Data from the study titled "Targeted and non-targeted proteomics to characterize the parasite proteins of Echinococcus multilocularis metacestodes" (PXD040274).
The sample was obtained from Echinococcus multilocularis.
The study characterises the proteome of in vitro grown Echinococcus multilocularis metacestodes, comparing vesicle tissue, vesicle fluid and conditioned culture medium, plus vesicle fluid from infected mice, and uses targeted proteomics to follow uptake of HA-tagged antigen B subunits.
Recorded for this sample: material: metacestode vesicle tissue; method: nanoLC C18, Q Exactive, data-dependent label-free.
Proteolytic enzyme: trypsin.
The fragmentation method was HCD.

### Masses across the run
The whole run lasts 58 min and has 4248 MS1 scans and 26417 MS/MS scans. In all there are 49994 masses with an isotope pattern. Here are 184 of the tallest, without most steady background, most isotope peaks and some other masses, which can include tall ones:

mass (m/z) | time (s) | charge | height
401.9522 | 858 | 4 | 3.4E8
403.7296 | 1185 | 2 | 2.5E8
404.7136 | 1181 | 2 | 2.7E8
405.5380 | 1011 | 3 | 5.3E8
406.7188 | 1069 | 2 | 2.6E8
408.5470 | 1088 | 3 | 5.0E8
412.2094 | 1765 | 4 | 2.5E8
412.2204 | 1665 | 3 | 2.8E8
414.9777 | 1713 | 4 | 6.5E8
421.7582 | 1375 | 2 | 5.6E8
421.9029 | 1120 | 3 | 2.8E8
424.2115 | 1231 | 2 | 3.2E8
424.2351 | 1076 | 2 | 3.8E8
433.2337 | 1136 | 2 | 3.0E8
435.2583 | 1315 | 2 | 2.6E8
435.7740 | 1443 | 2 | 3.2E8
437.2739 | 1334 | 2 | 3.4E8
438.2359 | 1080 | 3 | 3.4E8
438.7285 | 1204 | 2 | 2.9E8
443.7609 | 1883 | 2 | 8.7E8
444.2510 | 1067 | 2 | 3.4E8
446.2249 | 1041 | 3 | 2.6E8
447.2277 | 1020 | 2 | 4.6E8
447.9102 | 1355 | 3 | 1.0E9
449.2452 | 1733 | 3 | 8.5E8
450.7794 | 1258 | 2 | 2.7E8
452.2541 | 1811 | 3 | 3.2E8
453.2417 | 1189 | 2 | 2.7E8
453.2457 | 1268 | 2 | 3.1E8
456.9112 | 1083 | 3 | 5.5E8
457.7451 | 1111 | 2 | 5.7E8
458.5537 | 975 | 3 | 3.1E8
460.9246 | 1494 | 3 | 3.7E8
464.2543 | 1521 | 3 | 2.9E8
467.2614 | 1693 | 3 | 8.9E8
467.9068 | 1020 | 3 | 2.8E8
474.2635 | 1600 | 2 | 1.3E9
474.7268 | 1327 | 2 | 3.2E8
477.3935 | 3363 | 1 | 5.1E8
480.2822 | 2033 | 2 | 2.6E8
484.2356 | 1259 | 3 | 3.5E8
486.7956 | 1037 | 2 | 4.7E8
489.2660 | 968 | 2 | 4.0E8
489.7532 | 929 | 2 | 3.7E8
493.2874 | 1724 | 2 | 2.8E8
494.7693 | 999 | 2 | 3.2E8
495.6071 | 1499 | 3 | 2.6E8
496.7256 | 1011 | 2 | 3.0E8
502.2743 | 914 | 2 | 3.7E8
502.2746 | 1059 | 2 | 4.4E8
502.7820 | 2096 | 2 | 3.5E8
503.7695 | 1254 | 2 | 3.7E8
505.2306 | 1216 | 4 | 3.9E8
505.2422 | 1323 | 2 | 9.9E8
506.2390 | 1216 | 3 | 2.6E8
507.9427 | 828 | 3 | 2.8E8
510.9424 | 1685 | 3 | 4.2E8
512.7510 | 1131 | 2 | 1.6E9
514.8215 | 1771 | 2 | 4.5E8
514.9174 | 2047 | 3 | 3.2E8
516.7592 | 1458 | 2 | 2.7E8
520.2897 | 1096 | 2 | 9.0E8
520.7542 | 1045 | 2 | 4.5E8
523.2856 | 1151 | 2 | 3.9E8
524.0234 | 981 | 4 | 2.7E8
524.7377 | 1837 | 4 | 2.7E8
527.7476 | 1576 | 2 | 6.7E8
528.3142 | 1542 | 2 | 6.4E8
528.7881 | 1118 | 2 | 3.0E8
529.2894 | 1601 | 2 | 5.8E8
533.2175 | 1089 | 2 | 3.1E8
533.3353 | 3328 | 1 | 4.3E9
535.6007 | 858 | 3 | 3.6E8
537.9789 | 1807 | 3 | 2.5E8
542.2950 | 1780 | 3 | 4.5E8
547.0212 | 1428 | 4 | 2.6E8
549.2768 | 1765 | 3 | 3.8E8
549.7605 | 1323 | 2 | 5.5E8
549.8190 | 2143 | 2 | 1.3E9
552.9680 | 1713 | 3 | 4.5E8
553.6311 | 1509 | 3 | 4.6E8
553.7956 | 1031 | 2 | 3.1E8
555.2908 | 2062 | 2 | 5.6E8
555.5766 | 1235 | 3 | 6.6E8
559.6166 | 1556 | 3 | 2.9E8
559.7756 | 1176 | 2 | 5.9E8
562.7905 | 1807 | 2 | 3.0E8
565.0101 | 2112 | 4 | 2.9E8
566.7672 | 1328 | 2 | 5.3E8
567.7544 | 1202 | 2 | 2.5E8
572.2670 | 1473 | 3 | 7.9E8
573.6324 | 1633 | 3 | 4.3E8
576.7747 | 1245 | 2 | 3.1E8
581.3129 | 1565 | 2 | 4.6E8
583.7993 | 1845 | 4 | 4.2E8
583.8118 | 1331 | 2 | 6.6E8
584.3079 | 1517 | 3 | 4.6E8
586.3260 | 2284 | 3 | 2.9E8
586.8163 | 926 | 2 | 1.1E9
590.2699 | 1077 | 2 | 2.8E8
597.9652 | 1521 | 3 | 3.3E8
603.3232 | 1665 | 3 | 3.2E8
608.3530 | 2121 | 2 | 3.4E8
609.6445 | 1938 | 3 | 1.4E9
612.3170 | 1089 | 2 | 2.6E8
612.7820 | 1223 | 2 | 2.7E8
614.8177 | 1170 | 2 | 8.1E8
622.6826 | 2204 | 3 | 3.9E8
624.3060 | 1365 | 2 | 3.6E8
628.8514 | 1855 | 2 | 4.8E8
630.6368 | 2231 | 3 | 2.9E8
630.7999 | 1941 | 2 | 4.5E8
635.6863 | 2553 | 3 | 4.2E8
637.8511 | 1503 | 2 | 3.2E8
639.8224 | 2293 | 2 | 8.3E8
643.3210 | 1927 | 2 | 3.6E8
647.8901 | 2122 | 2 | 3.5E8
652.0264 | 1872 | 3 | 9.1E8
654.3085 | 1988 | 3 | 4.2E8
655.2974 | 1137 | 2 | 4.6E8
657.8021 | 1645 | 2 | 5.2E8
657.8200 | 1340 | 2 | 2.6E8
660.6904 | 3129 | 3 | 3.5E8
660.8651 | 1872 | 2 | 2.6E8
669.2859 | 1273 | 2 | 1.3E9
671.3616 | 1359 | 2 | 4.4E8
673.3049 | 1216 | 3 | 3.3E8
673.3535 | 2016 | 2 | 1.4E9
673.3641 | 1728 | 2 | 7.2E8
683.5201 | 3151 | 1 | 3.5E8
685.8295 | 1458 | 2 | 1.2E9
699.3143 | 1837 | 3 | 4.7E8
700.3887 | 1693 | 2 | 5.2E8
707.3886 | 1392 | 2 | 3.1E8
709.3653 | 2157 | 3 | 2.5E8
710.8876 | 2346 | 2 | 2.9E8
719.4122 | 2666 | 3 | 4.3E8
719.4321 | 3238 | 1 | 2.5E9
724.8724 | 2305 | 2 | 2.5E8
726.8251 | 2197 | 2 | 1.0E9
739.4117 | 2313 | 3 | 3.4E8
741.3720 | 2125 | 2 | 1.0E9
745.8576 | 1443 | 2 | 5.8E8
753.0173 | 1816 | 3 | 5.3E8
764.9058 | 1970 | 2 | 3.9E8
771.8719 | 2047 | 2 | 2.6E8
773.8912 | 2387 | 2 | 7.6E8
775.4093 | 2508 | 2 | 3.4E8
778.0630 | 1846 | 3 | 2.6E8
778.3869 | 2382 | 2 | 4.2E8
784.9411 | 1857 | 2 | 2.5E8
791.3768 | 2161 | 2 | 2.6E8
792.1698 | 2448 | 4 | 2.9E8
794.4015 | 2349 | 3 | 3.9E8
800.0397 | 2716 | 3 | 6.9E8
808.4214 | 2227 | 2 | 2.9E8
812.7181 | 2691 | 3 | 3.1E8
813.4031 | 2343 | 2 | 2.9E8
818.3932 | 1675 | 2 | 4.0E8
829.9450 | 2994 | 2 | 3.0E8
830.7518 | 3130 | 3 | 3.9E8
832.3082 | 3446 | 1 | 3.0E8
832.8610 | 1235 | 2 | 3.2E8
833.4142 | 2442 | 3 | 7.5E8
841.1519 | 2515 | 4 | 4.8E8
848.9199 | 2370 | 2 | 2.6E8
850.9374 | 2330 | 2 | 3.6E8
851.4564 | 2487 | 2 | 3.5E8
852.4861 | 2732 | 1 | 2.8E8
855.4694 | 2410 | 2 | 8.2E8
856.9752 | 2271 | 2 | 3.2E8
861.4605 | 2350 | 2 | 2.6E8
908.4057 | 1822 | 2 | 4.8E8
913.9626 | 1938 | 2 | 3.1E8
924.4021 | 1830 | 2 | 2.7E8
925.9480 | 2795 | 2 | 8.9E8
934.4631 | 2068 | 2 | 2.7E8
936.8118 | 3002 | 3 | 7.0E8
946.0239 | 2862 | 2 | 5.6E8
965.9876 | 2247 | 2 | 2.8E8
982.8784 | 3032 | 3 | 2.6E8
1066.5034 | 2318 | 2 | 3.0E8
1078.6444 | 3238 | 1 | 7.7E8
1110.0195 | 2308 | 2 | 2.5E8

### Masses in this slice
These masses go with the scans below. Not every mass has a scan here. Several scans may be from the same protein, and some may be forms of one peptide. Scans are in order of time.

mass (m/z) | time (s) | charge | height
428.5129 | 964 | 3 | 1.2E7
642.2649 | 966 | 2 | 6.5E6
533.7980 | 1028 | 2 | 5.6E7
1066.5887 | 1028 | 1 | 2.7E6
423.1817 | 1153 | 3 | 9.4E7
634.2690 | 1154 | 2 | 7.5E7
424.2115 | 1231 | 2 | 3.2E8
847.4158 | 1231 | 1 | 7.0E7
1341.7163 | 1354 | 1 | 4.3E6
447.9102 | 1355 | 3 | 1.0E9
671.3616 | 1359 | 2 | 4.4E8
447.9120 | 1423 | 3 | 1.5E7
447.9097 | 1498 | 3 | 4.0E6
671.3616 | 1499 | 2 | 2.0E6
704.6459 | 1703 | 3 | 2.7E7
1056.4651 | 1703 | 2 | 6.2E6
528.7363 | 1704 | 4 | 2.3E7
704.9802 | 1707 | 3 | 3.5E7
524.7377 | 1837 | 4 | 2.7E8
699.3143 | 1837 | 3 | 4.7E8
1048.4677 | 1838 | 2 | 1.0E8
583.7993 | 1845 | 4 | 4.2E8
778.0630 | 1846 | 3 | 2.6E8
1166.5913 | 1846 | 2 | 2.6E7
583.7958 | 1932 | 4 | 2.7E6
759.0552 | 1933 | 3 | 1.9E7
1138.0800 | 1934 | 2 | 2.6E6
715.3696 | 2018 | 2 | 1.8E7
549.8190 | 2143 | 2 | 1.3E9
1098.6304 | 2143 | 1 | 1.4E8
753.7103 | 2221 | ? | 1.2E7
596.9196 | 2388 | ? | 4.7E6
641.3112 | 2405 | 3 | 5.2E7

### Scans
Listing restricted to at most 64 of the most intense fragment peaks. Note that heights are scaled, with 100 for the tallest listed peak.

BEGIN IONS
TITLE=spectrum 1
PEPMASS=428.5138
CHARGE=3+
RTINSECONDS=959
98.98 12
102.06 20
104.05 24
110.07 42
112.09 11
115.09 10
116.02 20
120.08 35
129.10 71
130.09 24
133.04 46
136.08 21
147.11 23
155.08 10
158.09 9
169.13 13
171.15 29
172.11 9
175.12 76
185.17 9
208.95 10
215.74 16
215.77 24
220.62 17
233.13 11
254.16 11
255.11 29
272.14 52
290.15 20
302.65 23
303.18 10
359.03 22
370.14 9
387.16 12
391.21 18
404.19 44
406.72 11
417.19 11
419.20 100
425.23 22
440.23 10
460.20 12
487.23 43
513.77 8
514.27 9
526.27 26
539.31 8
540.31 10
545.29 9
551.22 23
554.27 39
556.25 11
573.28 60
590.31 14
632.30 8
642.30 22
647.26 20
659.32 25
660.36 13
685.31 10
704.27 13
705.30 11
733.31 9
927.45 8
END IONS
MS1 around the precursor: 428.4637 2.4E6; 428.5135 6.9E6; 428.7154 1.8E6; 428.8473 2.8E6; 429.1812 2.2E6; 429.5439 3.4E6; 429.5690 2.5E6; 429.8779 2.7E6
Identified fragments: 175.12 y1, 290.15 y2, 404.19 y3, 551.22 y4, 272.14 b2, 419.20 b3, 573.28 b5, 733.31 b6, 158.09 y1-NH3, 387.16 y3-NH3, 487.23 y4-CH4SO, 647.26 y5-CH4SO, 704.27 y6-CH4SO, 255.11 b2-NH3, 556.25 b5-NH3, 391.21 a3, 104.05 immonium M, 112.09 immonium R-NH3, 120.08 immonium F, 133.04 immonium C(cam)
Assignment: DRFPGC(+57.02)M(+15.99)NDR [99%]

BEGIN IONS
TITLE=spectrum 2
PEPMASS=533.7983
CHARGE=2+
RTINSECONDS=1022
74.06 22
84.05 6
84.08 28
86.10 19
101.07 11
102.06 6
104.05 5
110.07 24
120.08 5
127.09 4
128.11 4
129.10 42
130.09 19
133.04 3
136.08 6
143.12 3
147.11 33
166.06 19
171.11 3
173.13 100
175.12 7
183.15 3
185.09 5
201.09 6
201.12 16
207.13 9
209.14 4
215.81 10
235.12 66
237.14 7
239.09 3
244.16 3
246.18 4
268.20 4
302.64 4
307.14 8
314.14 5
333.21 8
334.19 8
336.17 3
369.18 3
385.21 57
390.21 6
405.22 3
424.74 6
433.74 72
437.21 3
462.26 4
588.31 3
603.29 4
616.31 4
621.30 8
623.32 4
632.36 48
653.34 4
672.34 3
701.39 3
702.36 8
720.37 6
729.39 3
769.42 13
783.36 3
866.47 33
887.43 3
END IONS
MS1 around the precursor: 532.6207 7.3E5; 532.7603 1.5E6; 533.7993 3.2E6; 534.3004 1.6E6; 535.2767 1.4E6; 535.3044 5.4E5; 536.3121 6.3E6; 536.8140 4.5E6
Identified fragments: 147.11 y1, 246.18 y2, 333.21 y3, 462.26 y4, 632.36 y6, 769.42 y7, 385.21 y7^2+, 866.47 y8, 433.74 y8^2+, 201.12 b2, 129.10 y1-H2O, 130.09 y1-NH3, 424.74 y8-H2O^2+, 74.06 a1, 173.13 a2, 143.12 int. VA-CO, 171.11 int. VA, 201.09 int. AE, 207.13 int. PH-CO, 209.14 int. HV-CO, 235.12 int. PH, 237.14 int. HV, 334.19 int. VPH, 405.22 int. PHVA, 437.21 int. HVAE, 621.30 int. PHVAES, 84.05 immonium E-H2O, 84.08 immonium K-NH3, 102.06 immonium E, 110.07 immonium H
Assignment: TVPHVAESVK [99%]

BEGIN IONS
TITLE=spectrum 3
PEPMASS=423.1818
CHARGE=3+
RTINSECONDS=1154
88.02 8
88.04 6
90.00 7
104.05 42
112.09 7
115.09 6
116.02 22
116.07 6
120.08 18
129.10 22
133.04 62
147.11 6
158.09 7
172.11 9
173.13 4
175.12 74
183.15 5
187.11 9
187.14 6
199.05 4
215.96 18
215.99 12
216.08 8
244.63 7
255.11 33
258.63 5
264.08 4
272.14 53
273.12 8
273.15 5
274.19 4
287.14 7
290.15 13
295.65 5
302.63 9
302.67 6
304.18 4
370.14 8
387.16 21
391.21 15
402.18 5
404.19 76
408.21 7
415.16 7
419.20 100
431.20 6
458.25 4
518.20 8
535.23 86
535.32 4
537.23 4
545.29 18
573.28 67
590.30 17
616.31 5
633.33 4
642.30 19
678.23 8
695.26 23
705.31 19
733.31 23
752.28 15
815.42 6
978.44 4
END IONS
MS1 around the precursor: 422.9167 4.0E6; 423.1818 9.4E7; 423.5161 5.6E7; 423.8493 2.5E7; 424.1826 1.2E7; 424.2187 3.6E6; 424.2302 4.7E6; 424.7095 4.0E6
Compared with scan 1, this peptide measures about 16.00 Da lighter. Recurring here: scan 1's b2, b3, b5, b6, y1, y2 and y3. Shifted by that mass: that scan's y4 to 535.23.
Identified fragments: 175.12 y1, 290.15 y2, 404.19 y3, 535.23 y4, 695.26 y5, 752.28 y6, 272.14 b2, 419.20 b3, 258.63 b4^2+, 573.28 b5, 287.14 b5^2+, 733.31 b6, 158.09 y1-NH3, 273.12 y2-NH3, 387.16 y3-NH3, 518.20 y4-NH3, 678.23 y5-NH3, 255.11 b2-NH3, 402.18 b3-NH3, 88.04 a1, 391.21 a3, 545.29 a5, 705.31 a6, 304.18 int. RF, 458.25 int. RFPG, 104.05 immonium M, 112.09 immonium R-NH3, 120.08 immonium F, 133.04 immonium C(cam)
Assignment: DRFPGC(+57.02)MNDR [99%]

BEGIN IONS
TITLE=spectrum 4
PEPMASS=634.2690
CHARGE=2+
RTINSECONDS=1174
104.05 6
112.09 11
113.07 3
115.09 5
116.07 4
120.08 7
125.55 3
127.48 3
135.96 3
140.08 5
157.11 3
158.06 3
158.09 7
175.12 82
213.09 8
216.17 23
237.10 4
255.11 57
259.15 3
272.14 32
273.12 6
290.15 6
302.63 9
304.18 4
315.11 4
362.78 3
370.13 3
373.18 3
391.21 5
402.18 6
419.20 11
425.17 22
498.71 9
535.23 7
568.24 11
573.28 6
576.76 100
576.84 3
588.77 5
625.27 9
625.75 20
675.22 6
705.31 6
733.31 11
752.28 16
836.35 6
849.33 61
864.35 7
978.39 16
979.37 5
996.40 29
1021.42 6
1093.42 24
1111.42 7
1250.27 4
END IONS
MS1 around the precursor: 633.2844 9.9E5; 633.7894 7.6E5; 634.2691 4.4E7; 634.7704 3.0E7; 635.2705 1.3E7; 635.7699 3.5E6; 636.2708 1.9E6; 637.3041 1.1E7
The same neutral mass as scan 3, at another charge and at about the same time. The peaks in common include scan 3's b2, b3, b5, b6, y1, y2, y4 and y6.
Identified fragments: 175.12 y1, 290.15 y2, 535.23 y4, 752.28 y6, 849.33 y7, 425.17 y7^2+, 996.40 y8, 498.71 y8^2+, 576.76 y9^2+, 272.14 b2, 419.20 b3, 573.28 b5, 733.31 b6, 864.35 b7, 978.39 b8, 1093.42 b9, 157.11 y1-H2O, 158.09 y1-NH3, 273.12 y2-NH3, 979.37 y8-NH3, 568.24 y9-NH3^2+, 255.11 b2-NH3, 402.18 b3-NH3, 391.21 a3, 705.31 a6, 836.35 a7, 625.27 prec-H2O^2+, 625.75 prec-NH3^2+, 304.18 int. RF, 315.11 int. PGC(+57.02), 675.22 int. PGC(+57.02)MND, 104.05 immonium M, 112.09 immonium R-NH3, 120.08 immonium F
Assignment: DRFPGC(+57.02)MNDR [99%]

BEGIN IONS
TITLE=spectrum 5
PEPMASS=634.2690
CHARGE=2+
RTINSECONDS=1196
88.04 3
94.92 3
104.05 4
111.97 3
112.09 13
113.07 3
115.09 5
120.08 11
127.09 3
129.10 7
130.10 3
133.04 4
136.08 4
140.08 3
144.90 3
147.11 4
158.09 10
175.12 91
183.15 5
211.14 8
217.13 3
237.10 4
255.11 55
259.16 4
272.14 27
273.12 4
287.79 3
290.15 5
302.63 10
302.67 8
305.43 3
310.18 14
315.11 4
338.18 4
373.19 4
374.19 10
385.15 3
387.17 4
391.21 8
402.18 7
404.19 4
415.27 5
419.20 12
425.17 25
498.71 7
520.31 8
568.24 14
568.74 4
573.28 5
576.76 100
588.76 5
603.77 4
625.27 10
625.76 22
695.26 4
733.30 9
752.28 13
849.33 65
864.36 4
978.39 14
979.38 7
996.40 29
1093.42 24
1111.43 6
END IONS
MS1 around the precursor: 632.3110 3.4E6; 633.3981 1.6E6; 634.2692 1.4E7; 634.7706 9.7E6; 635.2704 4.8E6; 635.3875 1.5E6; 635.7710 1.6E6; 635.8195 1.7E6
Same precursor as scan 4 and at about the same time. Shared peaks include that scan's y1, y2, y6, y7, y7^2+, y8, y8^2+ and y9^2+.
Identified fragments: 175.12 y1, 290.15 y2, 404.19 y3, 695.26 y5, 752.28 y6, 849.33 y7, 425.17 y7^2+, 996.40 y8, 498.71 y8^2+, 576.76 y9^2+, 272.14 b2, 419.20 b3, 573.28 b5, 733.30 b6, 864.36 b7, 978.39 b8, 1093.42 b9, 158.09 y1-NH3, 273.12 y2-NH3, 979.38 y8-NH3, 568.24 y9-NH3^2+, 255.11 b2-NH3, 402.18 b3-NH3, 88.04 a1, 391.21 a3, 625.27 prec-H2O^2+, 625.76 prec-NH3^2+, 104.05 immonium M, 112.09 immonium R-NH3, 120.08 immonium F, 133.04 immonium C(cam)
Assignment: DRFPGC(+57.02)MNDR [99%]

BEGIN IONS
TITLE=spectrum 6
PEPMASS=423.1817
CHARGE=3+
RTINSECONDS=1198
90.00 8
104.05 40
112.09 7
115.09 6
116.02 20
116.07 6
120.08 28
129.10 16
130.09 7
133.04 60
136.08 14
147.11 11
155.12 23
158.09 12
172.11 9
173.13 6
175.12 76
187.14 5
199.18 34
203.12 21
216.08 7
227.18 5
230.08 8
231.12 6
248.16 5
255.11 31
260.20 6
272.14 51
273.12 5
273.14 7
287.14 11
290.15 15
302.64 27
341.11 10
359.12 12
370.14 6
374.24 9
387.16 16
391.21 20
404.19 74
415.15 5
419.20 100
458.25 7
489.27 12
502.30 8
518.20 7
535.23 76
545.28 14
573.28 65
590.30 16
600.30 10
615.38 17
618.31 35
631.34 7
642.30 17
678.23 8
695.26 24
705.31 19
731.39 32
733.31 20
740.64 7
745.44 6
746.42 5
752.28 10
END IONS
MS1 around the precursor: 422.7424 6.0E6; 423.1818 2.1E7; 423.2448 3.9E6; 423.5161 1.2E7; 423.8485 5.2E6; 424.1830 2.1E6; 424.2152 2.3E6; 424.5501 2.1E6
The same neutral mass as scan 4, at another charge and at about the same time. Recurring here: scan 4's b2, b3, b5, b6, y1, y2, y4 and y6.
Identified fragments: 175.12 y1, 290.15 y2, 404.19 y3, 535.23 y4, 695.26 y5, 752.28 y6, 272.14 b2, 419.20 b3, 573.28 b5, 287.14 b5^2+, 733.31 b6, 158.09 y1-NH3, 273.12 y2-NH3, 387.16 y3-NH3, 518.20 y4-NH3, 678.23 y5-NH3, 255.11 b2-NH3, 391.21 a3, 545.28 a5, 705.31 a6, 230.08 int. ND, 458.25 int. RFPG, 104.05 immonium M, 112.09 immonium R-NH3, 120.08 immonium F, 133.04 immonium C(cam)
Assignment: DRFPGC(+57.02)MNDR [99%]

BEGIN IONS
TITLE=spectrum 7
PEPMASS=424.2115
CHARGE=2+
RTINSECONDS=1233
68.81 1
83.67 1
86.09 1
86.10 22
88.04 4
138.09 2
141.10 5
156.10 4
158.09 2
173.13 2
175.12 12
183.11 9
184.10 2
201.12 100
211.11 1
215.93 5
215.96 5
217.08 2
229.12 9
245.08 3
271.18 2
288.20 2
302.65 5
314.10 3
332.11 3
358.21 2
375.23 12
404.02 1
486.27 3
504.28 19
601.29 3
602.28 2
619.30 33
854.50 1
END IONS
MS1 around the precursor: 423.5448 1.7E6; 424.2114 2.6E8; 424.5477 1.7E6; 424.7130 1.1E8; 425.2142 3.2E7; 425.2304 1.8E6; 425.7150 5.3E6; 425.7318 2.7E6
Identified fragments: 175.12 y1, 288.20 y2, 375.23 y3, 504.28 y4, 619.30 y5, 229.12 b2, 158.09 y1-NH3, 271.18 y2-NH3, 358.21 y3-NH3, 486.27 y4-H2O, 601.29 y5-H2O, 602.28 y5-NH3, 211.11 b2-H2O, 88.04 a1, 201.12 a2, 217.08 int. ES, 245.08 int. DE, 314.10 int. DES-H2O, 332.11 int. DES, 86.10 immonium L/I
Assignment: DLDESLR [99%]

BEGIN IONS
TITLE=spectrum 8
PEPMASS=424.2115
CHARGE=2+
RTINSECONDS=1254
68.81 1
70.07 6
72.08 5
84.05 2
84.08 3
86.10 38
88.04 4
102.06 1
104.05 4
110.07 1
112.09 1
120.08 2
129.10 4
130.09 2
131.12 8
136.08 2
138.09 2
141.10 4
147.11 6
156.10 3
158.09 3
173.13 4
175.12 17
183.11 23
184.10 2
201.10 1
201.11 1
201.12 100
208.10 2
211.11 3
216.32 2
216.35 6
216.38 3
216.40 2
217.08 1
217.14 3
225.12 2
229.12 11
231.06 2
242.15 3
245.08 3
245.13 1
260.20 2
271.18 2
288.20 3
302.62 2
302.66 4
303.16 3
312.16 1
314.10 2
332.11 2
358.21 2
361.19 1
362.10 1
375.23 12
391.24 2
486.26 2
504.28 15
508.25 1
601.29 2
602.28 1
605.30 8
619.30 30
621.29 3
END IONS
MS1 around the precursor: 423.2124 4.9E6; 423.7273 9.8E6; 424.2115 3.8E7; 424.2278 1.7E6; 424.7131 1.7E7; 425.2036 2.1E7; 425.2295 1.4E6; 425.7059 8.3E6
The same precursor as scan 7 and at about the same time. Recurring here: scan 7's b2, y1, y2, y3, y4 and y5.
Identified fragments: 175.12 y1, 288.20 y2, 375.23 y3, 504.28 y4, 619.30 y5, 229.12 b2, 158.09 y1-NH3, 271.18 y2-NH3, 358.21 y3-NH3, 486.26 y4-H2O, 601.29 y5-H2O, 602.28 y5-NH3, 211.11 b2-H2O, 88.04 a1, 201.12 a2, 217.08 int. ES, 245.08 int. DE, 314.10 int. DES-H2O, 332.11 int. DES, 84.05 immonium E-H2O, 86.10 immonium L/I, 102.06 immonium E, 112.09 immonium R-NH3
Assignment: DLDESLR [99%]

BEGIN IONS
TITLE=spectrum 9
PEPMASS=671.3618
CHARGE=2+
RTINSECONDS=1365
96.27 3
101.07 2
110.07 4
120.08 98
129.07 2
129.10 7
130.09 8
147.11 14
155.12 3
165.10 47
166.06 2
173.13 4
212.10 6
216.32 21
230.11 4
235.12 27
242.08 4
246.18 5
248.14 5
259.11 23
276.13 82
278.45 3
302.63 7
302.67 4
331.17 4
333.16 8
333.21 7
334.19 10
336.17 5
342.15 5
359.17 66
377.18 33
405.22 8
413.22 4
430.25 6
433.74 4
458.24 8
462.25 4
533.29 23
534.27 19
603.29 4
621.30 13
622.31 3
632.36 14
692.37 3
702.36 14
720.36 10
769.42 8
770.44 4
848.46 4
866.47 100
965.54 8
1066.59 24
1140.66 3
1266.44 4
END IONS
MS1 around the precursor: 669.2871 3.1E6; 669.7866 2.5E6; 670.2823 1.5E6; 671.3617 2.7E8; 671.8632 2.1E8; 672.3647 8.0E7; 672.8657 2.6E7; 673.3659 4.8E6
Relative to scan 2, the neutral mass is about 275.13 Da heavier. Recurring here: scan 2's y1, y2, y3, y4, y6, y7, y8 and y8^2+.
Identified fragments: 147.11 y1, 246.18 y2, 333.21 y3, 462.25 y4, 533.29 y5, 632.36 y6, 769.42 y7, 866.47 y8, 433.74 y8^2+, 965.54 y9, 1066.59 y10, 276.13 b2, 377.18 b3, 129.10 y1-H2O, 130.09 y1-NH3, 848.46 y8-H2O, 259.11 b2-NH3, 359.17 b3-H2O, 458.24 b4-H2O, 248.14 a2, 212.10 int. QT-H2O, 230.11 int. QT, 235.12 int. PH, 334.19 int. VPH, 405.22 int. PHVA, 534.27 int. PHVAE, 621.30 int. PHVAES, 101.07 immonium Q, 110.07 immonium H, 120.08 immonium F
Assignment: FQTVPHVAESVK [99%]

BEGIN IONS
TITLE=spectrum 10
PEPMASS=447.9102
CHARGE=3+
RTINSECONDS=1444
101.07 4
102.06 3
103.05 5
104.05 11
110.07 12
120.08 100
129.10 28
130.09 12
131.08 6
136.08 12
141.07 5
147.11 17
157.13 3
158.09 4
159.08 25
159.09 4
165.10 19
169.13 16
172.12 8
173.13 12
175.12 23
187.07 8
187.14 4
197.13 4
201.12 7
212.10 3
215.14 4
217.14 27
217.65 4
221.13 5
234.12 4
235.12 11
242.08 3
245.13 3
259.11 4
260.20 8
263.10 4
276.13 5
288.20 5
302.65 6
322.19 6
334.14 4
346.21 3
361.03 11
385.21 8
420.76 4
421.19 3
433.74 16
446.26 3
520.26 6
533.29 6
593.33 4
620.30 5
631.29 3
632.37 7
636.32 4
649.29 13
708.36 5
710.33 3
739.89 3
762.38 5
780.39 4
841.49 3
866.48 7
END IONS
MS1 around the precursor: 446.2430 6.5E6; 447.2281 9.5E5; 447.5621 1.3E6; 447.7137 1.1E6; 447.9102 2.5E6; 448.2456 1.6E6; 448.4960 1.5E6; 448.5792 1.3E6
The same neutral mass as scan 9, in a different charge state. Recurring here: scan 9's b2, y1, y5, y6, y8 and y8^2+.
Identified fragments: 147.11 y1, 533.29 y5, 632.37 y6, 385.21 y7^2+, 866.48 y8, 433.74 y8^2+, 276.13 b2, 129.10 y1-H2O, 130.09 y1-NH3, 259.11 b2-NH3, 101.07 immonium Q, 102.06 immonium E, 110.07 immonium H, 120.08 immonium F
Assignment: FQTVPHVAESVK [99%]

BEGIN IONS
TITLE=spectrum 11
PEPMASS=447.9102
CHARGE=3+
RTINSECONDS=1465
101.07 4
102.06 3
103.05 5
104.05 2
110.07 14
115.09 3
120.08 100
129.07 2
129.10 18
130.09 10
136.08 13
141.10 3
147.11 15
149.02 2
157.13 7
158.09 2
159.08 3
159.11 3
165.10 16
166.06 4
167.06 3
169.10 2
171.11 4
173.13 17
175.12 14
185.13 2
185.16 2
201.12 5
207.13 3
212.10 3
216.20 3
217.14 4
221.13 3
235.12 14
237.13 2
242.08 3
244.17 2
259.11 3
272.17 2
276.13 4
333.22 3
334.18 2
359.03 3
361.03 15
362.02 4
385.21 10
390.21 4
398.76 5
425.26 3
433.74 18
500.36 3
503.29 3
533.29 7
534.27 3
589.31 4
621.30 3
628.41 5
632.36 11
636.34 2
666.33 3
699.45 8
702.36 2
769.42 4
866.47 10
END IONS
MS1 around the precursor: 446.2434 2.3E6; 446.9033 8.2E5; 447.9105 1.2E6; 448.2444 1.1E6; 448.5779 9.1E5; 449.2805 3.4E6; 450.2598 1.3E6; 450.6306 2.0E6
Same precursor as scan 10 and at about the same time. The peaks in common include that scan's b2, y1, y5, y6, y7^2+, y8 and y8^2+.
Identified fragments: 147.11 y1, 333.22 y3, 533.29 y5, 632.36 y6, 769.42 y7, 385.21 y7^2+, 866.47 y8, 433.74 y8^2+, 276.13 b2, 129.10 y1-H2O, 130.09 y1-NH3, 259.11 b2-NH3, 171.11 int. VA, 173.13 int. TV-CO, 201.12 int. TV, 235.12 int. PH, 237.13 int. HV, 334.18 int. VPH, 534.27 int. PHVAE, 621.30 int. PHVAES, 101.07 immonium Q, 102.06 immonium E, 110.07 immonium H, 120.08 immonium F
Assignment: FQTVPHVAESVK [99%]

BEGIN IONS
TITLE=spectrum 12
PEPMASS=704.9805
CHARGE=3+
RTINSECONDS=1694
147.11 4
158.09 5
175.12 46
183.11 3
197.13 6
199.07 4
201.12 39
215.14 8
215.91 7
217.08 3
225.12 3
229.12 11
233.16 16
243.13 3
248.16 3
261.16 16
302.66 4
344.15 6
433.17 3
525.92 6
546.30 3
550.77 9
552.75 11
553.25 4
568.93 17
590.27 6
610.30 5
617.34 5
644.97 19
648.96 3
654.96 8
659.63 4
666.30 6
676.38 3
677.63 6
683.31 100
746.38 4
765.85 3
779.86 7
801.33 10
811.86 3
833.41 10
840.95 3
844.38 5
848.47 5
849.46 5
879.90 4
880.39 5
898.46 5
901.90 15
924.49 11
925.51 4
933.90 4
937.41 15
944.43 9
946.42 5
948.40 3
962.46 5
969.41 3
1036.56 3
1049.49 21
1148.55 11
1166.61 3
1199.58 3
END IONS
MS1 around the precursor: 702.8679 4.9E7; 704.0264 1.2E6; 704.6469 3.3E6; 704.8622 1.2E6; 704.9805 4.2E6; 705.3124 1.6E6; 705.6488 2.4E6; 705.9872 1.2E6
Identified fragments: 175.12 y1, 433.17 y7^2+, 590.27 y14^3+, 666.30 y16^3+, 229.12 b2, 344.15 b3, 944.43 b8, 550.77 b9^2+, 969.41 b16^2+, 158.09 y1-NH3, 801.33 y7-CH4SO, 948.40 y8-CH4SO, 811.86 y13-NH3^2+, 933.90 y15-NH3^2+, 201.12 a2, 683.31 prec-CH4SO^3+
Assignment: DLDESLRDRFPGC(+57.02)M(+15.99)NDR picked at isotope +1 [75%]

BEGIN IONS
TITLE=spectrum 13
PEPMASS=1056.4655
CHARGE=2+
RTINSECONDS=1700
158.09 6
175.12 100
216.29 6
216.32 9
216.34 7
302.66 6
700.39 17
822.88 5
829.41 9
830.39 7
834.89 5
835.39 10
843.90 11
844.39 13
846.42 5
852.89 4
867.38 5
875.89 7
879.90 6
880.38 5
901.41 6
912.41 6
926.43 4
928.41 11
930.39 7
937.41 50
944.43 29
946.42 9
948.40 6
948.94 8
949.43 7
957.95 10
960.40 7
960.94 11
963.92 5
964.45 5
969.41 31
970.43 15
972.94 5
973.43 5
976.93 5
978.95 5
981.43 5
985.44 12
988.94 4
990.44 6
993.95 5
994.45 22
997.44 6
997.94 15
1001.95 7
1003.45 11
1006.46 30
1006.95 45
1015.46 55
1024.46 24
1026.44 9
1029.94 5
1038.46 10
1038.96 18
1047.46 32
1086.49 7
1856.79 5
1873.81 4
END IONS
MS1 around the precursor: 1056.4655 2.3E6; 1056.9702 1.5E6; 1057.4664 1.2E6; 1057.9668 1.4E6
Identified fragments: 175.12 y1, 829.41 b7, 944.43 b8, 969.41 b16^2+, 158.09 y1-NH3, 948.40 y8-CH4SO, 875.89 y14-H2O^2+, 990.44 y16-NH3^2+, 926.43 b8-H2O, 1873.81 b16-CH4SO, 960.40 b16-H2O^2+, 1024.46 prec-CH4SO^2+, 1047.46 prec-H2O^2+
Assignment: DLDESLRDRFPGC(+57.02)M(+15.99)NDR [60%]

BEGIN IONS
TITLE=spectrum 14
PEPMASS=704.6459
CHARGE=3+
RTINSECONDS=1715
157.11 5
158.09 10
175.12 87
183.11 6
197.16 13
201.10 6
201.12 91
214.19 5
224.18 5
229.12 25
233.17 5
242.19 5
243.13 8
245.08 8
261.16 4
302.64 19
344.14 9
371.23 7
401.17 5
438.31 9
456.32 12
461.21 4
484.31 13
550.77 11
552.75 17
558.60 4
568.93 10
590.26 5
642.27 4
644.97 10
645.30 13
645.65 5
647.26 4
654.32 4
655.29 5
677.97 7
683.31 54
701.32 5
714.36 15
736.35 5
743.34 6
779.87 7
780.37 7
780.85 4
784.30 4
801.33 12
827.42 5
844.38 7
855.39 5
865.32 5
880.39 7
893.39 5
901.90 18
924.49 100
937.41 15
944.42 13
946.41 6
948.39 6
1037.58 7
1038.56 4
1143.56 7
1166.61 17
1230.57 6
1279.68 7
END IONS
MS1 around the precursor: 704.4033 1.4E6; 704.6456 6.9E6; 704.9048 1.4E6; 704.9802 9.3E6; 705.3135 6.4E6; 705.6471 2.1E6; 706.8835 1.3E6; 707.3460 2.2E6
Identified fragments: 175.12 y1, 865.32 y7, 642.27 y10^2+, 229.12 b2, 344.14 b3, 944.42 b8, 550.77 b9^2+, 157.11 y1-H2O, 158.09 y1-NH3, 647.26 y5-CH4SO, 801.33 y7-CH4SO, 655.29 b6-H2O, 1230.57 b10-NH3, 201.12 a2, 683.31 prec-CH4SO^3+
Assignment: DLDESLRDRFPGC(+57.02)M(+15.99)NDR [90%]

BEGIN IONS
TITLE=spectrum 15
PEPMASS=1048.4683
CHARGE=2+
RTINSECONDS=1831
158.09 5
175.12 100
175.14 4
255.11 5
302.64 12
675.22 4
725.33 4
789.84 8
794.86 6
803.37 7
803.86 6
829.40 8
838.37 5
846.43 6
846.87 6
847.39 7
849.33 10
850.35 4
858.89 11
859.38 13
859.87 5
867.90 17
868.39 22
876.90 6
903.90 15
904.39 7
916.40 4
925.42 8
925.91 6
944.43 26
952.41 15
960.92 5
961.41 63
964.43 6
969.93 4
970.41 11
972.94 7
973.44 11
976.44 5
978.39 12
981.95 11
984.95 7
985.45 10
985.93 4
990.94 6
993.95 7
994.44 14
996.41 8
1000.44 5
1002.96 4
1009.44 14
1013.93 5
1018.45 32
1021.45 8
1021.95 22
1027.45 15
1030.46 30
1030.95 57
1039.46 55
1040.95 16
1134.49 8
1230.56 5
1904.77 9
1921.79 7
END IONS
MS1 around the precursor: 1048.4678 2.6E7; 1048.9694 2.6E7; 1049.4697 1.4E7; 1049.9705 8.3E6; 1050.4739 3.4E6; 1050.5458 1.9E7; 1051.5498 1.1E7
Against scan 14, this peptide measures about 15.99 Da lighter. Shared peaks include scan 14's b8 and y1. Shifted by that mass: that scan's y7 to 849.33.
Identified fragments: 175.12 y1, 849.33 y7, 996.41 y8, 876.90 y14^2+, 990.94 y16^2+, 829.40 b7, 944.43 b8, 846.87 b14^2+, 903.90 b15^2+, 1921.79 b16, 961.41 b16^2+, 158.09 y1-NH3, 978.39 y8-H2O, 1134.49 y9-H2O, 803.37 y13-H2O^2+, 803.86 y13-NH3^2+, 867.90 y14-H2O^2+, 868.39 y14-NH3^2+, 925.42 y15-H2O^2+, 925.91 y15-NH3^2+, 981.95 y16-H2O^2+, 1230.56 b10-NH3, 838.37 b14-NH3^2+, 1904.77 b16-NH3, 952.41 b16-H2O^2+, 1039.46 prec-H2O^2+, 675.22 int. PGC(+57.02)MND
Assignment: DLDESLRDRFPGC(+57.02)MNDR [99%]

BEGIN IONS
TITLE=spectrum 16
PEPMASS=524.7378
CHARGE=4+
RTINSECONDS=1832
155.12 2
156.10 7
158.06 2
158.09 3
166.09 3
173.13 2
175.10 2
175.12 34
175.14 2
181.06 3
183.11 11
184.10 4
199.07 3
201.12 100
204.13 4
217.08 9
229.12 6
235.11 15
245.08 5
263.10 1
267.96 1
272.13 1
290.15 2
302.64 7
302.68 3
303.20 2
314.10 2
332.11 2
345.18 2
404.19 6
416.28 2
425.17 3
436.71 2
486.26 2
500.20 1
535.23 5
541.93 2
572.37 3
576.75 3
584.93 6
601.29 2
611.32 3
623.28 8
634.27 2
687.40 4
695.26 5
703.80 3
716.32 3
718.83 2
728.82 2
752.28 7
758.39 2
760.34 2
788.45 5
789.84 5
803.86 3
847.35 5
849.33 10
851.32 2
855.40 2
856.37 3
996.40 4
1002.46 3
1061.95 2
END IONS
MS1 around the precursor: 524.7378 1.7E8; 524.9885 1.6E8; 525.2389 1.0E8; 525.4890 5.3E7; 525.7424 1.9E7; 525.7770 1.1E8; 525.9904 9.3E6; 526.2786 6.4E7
The same neutral mass as scan 15, in a different charge state and at about the same time. Shared peaks include that scan's y1, y7 and y8.
Identified fragments: 175.12 y1, 290.15 y2, 404.19 y3, 535.23 y4, 695.26 y5, 752.28 y6, 849.33 y7, 425.17 y7^2+, 996.40 y8, 576.75 y9^2+, 634.27 y10^2+, 584.93 y14^3+, 623.28 y15^3+, 229.12 b2, 158.09 y1-NH3, 760.34 y12-NH3^2+, 803.86 y13-NH3^2+, 201.12 a2, 199.07 int. ES-H2O, 217.08 int. ES, 245.08 int. DE, 314.10 int. DES-H2O, 332.11 int. DES
Assignment: DLDESLRDRFPGC(+57.02)MNDR [99%]

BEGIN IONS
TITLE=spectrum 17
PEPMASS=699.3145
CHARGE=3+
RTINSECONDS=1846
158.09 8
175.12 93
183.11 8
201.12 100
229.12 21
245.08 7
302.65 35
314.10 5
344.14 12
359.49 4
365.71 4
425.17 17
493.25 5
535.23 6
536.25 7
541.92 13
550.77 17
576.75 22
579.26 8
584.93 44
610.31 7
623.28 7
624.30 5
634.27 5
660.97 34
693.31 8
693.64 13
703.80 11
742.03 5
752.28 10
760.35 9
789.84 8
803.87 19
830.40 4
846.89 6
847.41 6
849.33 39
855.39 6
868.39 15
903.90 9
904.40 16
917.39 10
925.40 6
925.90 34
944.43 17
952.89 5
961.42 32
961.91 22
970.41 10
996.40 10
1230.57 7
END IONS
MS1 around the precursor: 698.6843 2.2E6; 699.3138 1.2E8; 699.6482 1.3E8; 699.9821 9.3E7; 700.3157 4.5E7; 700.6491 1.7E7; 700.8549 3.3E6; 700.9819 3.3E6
Same neutral mass as scan 15, in a different charge state and at about the same time. The peaks in common include scan 15's b8, b14^2+, b15^2+, b16^2+, y1, y7 and y8.
Identified fragments: 175.12 y1, 535.23 y4, 752.28 y6, 849.33 y7, 425.17 y7^2+, 996.40 y8, 576.75 y9^2+, 634.27 y10^2+, 584.93 y14^3+, 623.28 y15^3+, 660.97 y16^3+, 229.12 b2, 344.14 b3, 944.43 b8, 550.77 b9^2+, 624.30 b10^2+, 846.89 b14^2+, 903.90 b15^2+, 961.42 b16^2+, 158.09 y1-NH3, 703.80 y11-NH3^2+, 760.35 y12-NH3^2+, 803.87 y13-NH3^2+, 868.39 y14-NH3^2+, 925.40 y15-H2O^2+, 925.90 y15-NH3^2+, 1230.57 b10-NH3, 952.89 b16-NH3^2+, 201.12 a2, 693.31 prec-H2O^3+, 693.64 prec-NH3^3+, 245.08 int. DE, 904.40 b15^2+ 13C
Assignment: DLDESLRDRFPGC(+57.02)MNDR [99%]

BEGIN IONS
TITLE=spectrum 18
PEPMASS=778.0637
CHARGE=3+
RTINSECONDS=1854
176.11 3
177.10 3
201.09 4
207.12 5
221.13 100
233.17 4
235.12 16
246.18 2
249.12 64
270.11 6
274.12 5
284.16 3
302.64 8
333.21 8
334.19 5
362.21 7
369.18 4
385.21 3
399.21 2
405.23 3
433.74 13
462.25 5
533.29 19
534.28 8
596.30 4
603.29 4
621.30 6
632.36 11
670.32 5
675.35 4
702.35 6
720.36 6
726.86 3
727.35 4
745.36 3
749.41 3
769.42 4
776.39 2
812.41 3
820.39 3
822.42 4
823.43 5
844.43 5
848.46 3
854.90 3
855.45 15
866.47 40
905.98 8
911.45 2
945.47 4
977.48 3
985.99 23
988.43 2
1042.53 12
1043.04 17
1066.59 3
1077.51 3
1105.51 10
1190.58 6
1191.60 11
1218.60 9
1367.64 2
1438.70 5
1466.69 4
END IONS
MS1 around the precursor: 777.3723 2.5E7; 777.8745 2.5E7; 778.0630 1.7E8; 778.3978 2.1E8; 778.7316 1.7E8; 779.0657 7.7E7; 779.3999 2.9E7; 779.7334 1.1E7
Relative to scan 9, this peptide measures about 990.46 Da heavier. Shared peaks include that scan's y3, y4, y5, y6, y7, y8, y8^2+ and y10. Shifted by that mass: scan 9's b3 to 1367.64 (b11 here).
Identified fragments: 246.18 y2, 333.21 y3, 462.25 y4, 533.29 y5, 632.36 y6, 769.42 y7, 385.21 y7^2+, 866.47 y8, 433.74 y8^2+, 1066.59 y10, 749.41 y13^2+, 855.45 y15^2+, 905.98 y16^2+, 985.99 y17^2+, 1042.53 y18^2+, 249.12 b2, 362.21 b3, 1367.64 b11, 1466.69 b12, 848.46 y8-H2O, 977.48 y17-NH3^2+, 221.13 a2, 1438.70 a12, 201.09 int. AE, 207.12 int. PH-CO, 235.12 int. PH, 274.12 int. IC(+57.02), 334.19 int. VPH, 405.23 int. PHVA, 621.30 int. PHVAES, 745.36 int. PDRFQT, 1043.04 y18^2+ 13C
Assignment: TFIC(+57.02)TPDRFQTVPHVAESVK [99%]

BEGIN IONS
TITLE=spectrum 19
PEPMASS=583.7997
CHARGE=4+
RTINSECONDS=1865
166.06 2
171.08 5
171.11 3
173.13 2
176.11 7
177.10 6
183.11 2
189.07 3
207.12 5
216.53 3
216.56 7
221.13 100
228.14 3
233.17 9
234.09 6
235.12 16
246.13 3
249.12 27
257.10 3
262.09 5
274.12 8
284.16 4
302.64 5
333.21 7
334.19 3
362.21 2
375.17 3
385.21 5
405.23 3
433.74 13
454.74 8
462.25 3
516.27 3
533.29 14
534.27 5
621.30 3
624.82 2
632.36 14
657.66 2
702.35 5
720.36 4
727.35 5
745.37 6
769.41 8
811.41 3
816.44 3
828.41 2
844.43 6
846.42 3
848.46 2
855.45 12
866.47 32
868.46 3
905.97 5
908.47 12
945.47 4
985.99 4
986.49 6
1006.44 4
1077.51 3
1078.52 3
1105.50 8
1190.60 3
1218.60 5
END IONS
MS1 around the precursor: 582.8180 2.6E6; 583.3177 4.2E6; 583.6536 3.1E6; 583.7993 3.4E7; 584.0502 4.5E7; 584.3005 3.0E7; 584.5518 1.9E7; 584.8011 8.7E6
The same neutral mass as scan 18, in a different charge state and at about the same time. Shared peaks include that scan's y6, y7, y7^2+, y8, y8^2+, y15^2+, y16^2+ and y17^2+.
Identified fragments: 333.21 y3, 462.25 y4, 533.29 y5, 632.36 y6, 769.41 y7, 385.21 y7^2+, 866.47 y8, 433.74 y8^2+, 855.45 y15^2+, 905.97 y16^2+, 985.99 y17^2+, 657.66 y17^3+, 249.12 b2, 362.21 b3, 848.46 y8-H2O, 221.13 a2, 171.11 int. VA, 207.12 int. PH-CO, 234.09 int. C(+57.02)T-CO, 235.12 int. PH, 246.13 int. IC(+57.02)-CO, 262.09 int. C(+57.02)T, 274.12 int. IC(+57.02), 334.19 int. VPH, 375.17 int. IC(+57.02)T, 405.23 int. PHVA, 534.27 int. PHVAE, 621.30 int. PHVAES, 986.49 y17^2+ 13C
Assignment: TFIC(+57.02)TPDRFQTVPHVAESVK [99%]

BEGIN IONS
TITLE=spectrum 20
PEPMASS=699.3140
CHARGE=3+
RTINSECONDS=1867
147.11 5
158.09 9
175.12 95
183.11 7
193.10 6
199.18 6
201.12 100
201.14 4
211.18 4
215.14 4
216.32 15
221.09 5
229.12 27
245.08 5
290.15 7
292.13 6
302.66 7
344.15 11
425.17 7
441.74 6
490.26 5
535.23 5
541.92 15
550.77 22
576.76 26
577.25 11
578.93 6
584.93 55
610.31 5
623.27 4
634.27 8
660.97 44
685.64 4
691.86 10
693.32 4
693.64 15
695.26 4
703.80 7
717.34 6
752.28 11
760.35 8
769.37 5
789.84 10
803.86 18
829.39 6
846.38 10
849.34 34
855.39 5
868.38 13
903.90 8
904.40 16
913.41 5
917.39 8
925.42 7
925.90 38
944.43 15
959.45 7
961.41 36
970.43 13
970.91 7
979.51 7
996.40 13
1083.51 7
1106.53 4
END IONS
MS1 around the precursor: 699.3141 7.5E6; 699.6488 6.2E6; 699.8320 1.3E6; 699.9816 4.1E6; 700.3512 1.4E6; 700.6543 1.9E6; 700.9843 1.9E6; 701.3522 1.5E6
The same precursor as scan 17 and at about the same time. Recurring here: scan 17's y6, y7, y7^2+, y8, y9^2+, y10^2+, y14^3+ and y16^3+.
Identified fragments: 175.12 y1, 290.15 y2, 535.23 y4, 695.26 y5, 752.28 y6, 849.34 y7, 425.17 y7^2+, 996.40 y8, 576.76 y9^2+, 634.27 y10^2+, 584.93 y14^3+, 660.97 y16^3+, 229.12 b2, 344.15 b3, 944.43 b8, 550.77 b9^2+, 903.90 b15^2+, 961.41 b16^2+, 158.09 y1-NH3, 703.80 y11-NH3^2+, 760.35 y12-NH3^2+, 803.86 y13-NH3^2+, 868.38 y14-NH3^2+, 925.90 y15-NH3^2+, 1083.51 b9-NH3, 201.12 a2, 693.32 prec-H2O^3+, 693.64 prec-NH3^3+, 245.08 int. DE, 904.40 b15^2+ 13C
Assignment: DLDESLRDRFPGC(+57.02)MNDR [99%]

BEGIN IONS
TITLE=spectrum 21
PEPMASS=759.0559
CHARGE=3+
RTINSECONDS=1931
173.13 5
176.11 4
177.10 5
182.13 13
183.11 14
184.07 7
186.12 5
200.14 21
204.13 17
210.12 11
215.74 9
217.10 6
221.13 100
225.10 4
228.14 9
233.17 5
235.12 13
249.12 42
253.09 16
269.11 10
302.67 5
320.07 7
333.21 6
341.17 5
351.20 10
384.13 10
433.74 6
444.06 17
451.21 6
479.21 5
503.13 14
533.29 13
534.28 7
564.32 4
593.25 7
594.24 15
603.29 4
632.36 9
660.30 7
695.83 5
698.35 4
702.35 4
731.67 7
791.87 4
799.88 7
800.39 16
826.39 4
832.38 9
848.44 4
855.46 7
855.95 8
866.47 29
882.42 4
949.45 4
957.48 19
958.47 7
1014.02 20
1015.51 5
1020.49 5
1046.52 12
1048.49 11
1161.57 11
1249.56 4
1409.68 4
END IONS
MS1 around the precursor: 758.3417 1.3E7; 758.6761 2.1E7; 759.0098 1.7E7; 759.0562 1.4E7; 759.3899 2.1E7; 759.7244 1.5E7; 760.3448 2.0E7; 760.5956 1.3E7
Relative to scan 18, this peptide measures about 57.02 Da lighter. The peaks in common include that scan's b2, y3, y5, y6, y8, y8^2+ and y15^2+. Shifted by that mass, divided by the ion's charge: scan 18's b12 to 1409.68, y17^2+ to 957.48, y18^2+ to 1014.02.
Identified fragments: 333.21 y3, 533.29 y5, 632.36 y6, 866.47 y8, 433.74 y8^2+, 855.46 y15^2+, 957.48 y17^2+, 1014.02 y18^2+, 249.12 b2, 1409.68 b12, 1015.51 b18^2+, 221.13 a2
Assignment: TFICTPDRFQTVPHVAESVK [90%]

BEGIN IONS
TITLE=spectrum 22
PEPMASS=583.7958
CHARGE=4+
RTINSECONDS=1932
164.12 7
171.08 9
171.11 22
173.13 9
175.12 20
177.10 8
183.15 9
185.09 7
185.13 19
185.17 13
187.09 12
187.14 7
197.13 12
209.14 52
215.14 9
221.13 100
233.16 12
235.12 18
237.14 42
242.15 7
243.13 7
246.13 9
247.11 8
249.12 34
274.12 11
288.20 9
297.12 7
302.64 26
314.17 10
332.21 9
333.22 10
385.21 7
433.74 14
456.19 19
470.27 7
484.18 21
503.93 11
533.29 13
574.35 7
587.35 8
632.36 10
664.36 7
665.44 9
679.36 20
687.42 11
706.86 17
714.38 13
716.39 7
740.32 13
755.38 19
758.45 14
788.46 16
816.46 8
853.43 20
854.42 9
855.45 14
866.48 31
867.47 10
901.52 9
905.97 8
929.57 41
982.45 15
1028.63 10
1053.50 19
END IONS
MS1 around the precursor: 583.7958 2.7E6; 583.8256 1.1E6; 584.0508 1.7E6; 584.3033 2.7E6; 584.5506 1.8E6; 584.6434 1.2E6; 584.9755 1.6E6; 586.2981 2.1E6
The same neutral mass as scan 18, at another charge. The peaks in common include that scan's y3, y5, y6, y7^2+, y8, y8^2+, y15^2+ and y16^2+.
Identified fragments: 333.22 y3, 533.29 y5, 632.36 y6, 385.21 y7^2+, 866.48 y8, 433.74 y8^2+, 855.45 y15^2+, 905.97 y16^2+, 249.12 b2, 221.13 a2
Assignment: TFIC(+57.02)TPDRFQTVPHVAESVK [90%]

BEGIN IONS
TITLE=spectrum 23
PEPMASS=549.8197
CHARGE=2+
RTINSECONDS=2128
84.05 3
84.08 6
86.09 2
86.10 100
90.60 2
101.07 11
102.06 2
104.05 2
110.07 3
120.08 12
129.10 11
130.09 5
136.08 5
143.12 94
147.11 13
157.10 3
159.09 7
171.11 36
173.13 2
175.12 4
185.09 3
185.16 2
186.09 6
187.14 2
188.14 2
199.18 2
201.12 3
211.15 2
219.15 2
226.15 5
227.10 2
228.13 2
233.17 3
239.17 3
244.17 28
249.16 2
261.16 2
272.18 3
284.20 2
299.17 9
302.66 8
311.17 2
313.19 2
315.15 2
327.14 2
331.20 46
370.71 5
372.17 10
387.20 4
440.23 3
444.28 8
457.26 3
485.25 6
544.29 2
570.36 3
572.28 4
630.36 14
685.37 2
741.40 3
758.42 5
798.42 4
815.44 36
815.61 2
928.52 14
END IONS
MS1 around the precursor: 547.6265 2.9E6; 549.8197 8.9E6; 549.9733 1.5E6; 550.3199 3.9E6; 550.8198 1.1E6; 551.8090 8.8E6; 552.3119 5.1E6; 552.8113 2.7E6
Identified fragments: 147.11 y1, 244.17 y2, 331.20 y3, 444.28 y4, 630.36 y5, 758.42 y6, 815.44 y7, 928.52 y8, 171.11 b2, 284.20 b3, 129.10 y1-H2O, 130.09 y1-NH3, 226.15 y2-H2O, 313.19 y3-H2O, 741.40 y6-NH3, 370.71 y6-H2O^2+, 798.42 y7-NH3, 143.12 a2, 157.10 int. SP-CO, 173.13 int. IS-CO, 185.09 int. SP, 186.09 int. GQ, 201.12 int. IS, 299.17 int. LGQ, 315.15 int. QW, 372.17 int. GQW, 387.20 int. WIS, 485.25 int. LGQW, 84.05 immonium Q-NH3, 84.08 immonium K-NH3, 86.10 immonium L/I, 101.07 immonium Q, 159.09 immonium W
Assignment: GILGQWISPK [99%]

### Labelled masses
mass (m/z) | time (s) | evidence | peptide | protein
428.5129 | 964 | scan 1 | DRFPGC(+57.02)M(+15.99)NDR | phosphoenolpyruvate carboxykinase (GTP) (I3NX80)
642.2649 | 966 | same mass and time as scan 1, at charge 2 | DRFPGC(+57.02)M(+15.99)NDR | phosphoenolpyruvate carboxykinase (GTP) (I3NX80)
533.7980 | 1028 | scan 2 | TVPHVAESVK | phosphoenolpyruvate carboxykinase (GTP) (I3NX80)
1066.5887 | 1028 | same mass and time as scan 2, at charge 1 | TVPHVAESVK | phosphoenolpyruvate carboxykinase (GTP) (I3NX80)
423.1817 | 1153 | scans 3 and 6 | DRFPGC(+57.02)MNDR | phosphoenolpyruvate carboxykinase (GTP) (I3NX80)
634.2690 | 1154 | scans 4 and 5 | DRFPGC(+57.02)MNDR | phosphoenolpyruvate carboxykinase (GTP) (I3NX80)
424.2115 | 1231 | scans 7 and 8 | DLDESLR | phosphoenolpyruvate carboxykinase (GTP) (I3NX80)
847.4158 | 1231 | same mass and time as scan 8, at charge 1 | DLDESLR | phosphoenolpyruvate carboxykinase (GTP) (I3NX80)
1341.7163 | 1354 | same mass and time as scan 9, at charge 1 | FQTVPHVAESVK | phosphoenolpyruvate carboxykinase (GTP) (I3NX80)
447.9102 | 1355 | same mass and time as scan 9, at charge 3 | FQTVPHVAESVK | phosphoenolpyruvate carboxykinase (GTP) (I3NX80)
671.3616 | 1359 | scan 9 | FQTVPHVAESVK | phosphoenolpyruvate carboxykinase (GTP) (I3NX80)
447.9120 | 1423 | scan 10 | FQTVPHVAESVK | phosphoenolpyruvate carboxykinase (GTP) (I3NX80)
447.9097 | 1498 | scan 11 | FQTVPHVAESVK | phosphoenolpyruvate carboxykinase (GTP) (I3NX80)
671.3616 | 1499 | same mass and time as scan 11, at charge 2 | FQTVPHVAESVK | phosphoenolpyruvate carboxykinase (GTP) (I3NX80)
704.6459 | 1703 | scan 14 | DLDESLRDRFPGC(+57.02)M(+15.99)NDR | phosphoenolpyruvate carboxykinase (GTP) (I3NX80)
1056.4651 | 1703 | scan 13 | DLDESLRDRFPGC(+57.02)M(+15.99)NDR (uncertain) | phosphoenolpyruvate carboxykinase (GTP) (I3NX80), if the peptide is right
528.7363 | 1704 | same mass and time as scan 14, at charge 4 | DLDESLRDRFPGC(+57.02)M(+15.99)NDR | phosphoenolpyruvate carboxykinase (GTP) (I3NX80)
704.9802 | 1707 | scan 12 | DLDESLRDRFPGC(+57.02)M(+15.99)NDR picked at isotope +1 (uncertain) | phosphoenolpyruvate carboxykinase (GTP) (I3NX80), if the peptide is right
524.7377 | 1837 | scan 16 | DLDESLRDRFPGC(+57.02)MNDR | phosphoenolpyruvate carboxykinase (GTP) (I3NX80)
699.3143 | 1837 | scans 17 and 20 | DLDESLRDRFPGC(+57.02)MNDR | phosphoenolpyruvate carboxykinase (GTP) (I3NX80)
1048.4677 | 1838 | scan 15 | DLDESLRDRFPGC(+57.02)MNDR | phosphoenolpyruvate carboxykinase (GTP) (I3NX80)
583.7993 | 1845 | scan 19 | TFIC(+57.02)TPDRFQTVPHVAESVK | phosphoenolpyruvate carboxykinase (GTP) (I3NX80)
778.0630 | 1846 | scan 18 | TFIC(+57.02)TPDRFQTVPHVAESVK | phosphoenolpyruvate carboxykinase (GTP) (I3NX80)
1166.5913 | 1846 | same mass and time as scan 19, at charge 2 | TFIC(+57.02)TPDRFQTVPHVAESVK | phosphoenolpyruvate carboxykinase (GTP) (I3NX80)
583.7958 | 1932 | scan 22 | TFIC(+57.02)TPDRFQTVPHVAESVK | phosphoenolpyruvate carboxykinase (GTP) (I3NX80)
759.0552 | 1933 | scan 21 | TFICTPDRFQTVPHVAESVK | phosphoenolpyruvate carboxykinase (GTP) (I3NX80)
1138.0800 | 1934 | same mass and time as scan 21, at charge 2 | TFICTPDRFQTVPHVAESVK | phosphoenolpyruvate carboxykinase (GTP) (I3NX80)
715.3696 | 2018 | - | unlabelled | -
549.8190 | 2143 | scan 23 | GILGQWISPK | phosphoenolpyruvate carboxykinase (GTP) (I3NX80)
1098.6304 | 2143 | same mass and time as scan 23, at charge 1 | GILGQWISPK | phosphoenolpyruvate carboxykinase (GTP) (I3NX80)
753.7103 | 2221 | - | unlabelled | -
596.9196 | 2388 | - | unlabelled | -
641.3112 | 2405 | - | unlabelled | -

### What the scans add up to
- Scans 1, 2, 3, 4, 5, 6, 7, 8, 9, 10, 11, 14, 15, 16, 17, 18, 19, 20, 21, 22 and 23: 7 peptides of phosphoenolpyruvate carboxykinase (GTP) (I3NX80). These scans cover residues 111-157 of its 644 residues. Scans 12 and 13 may belong here too.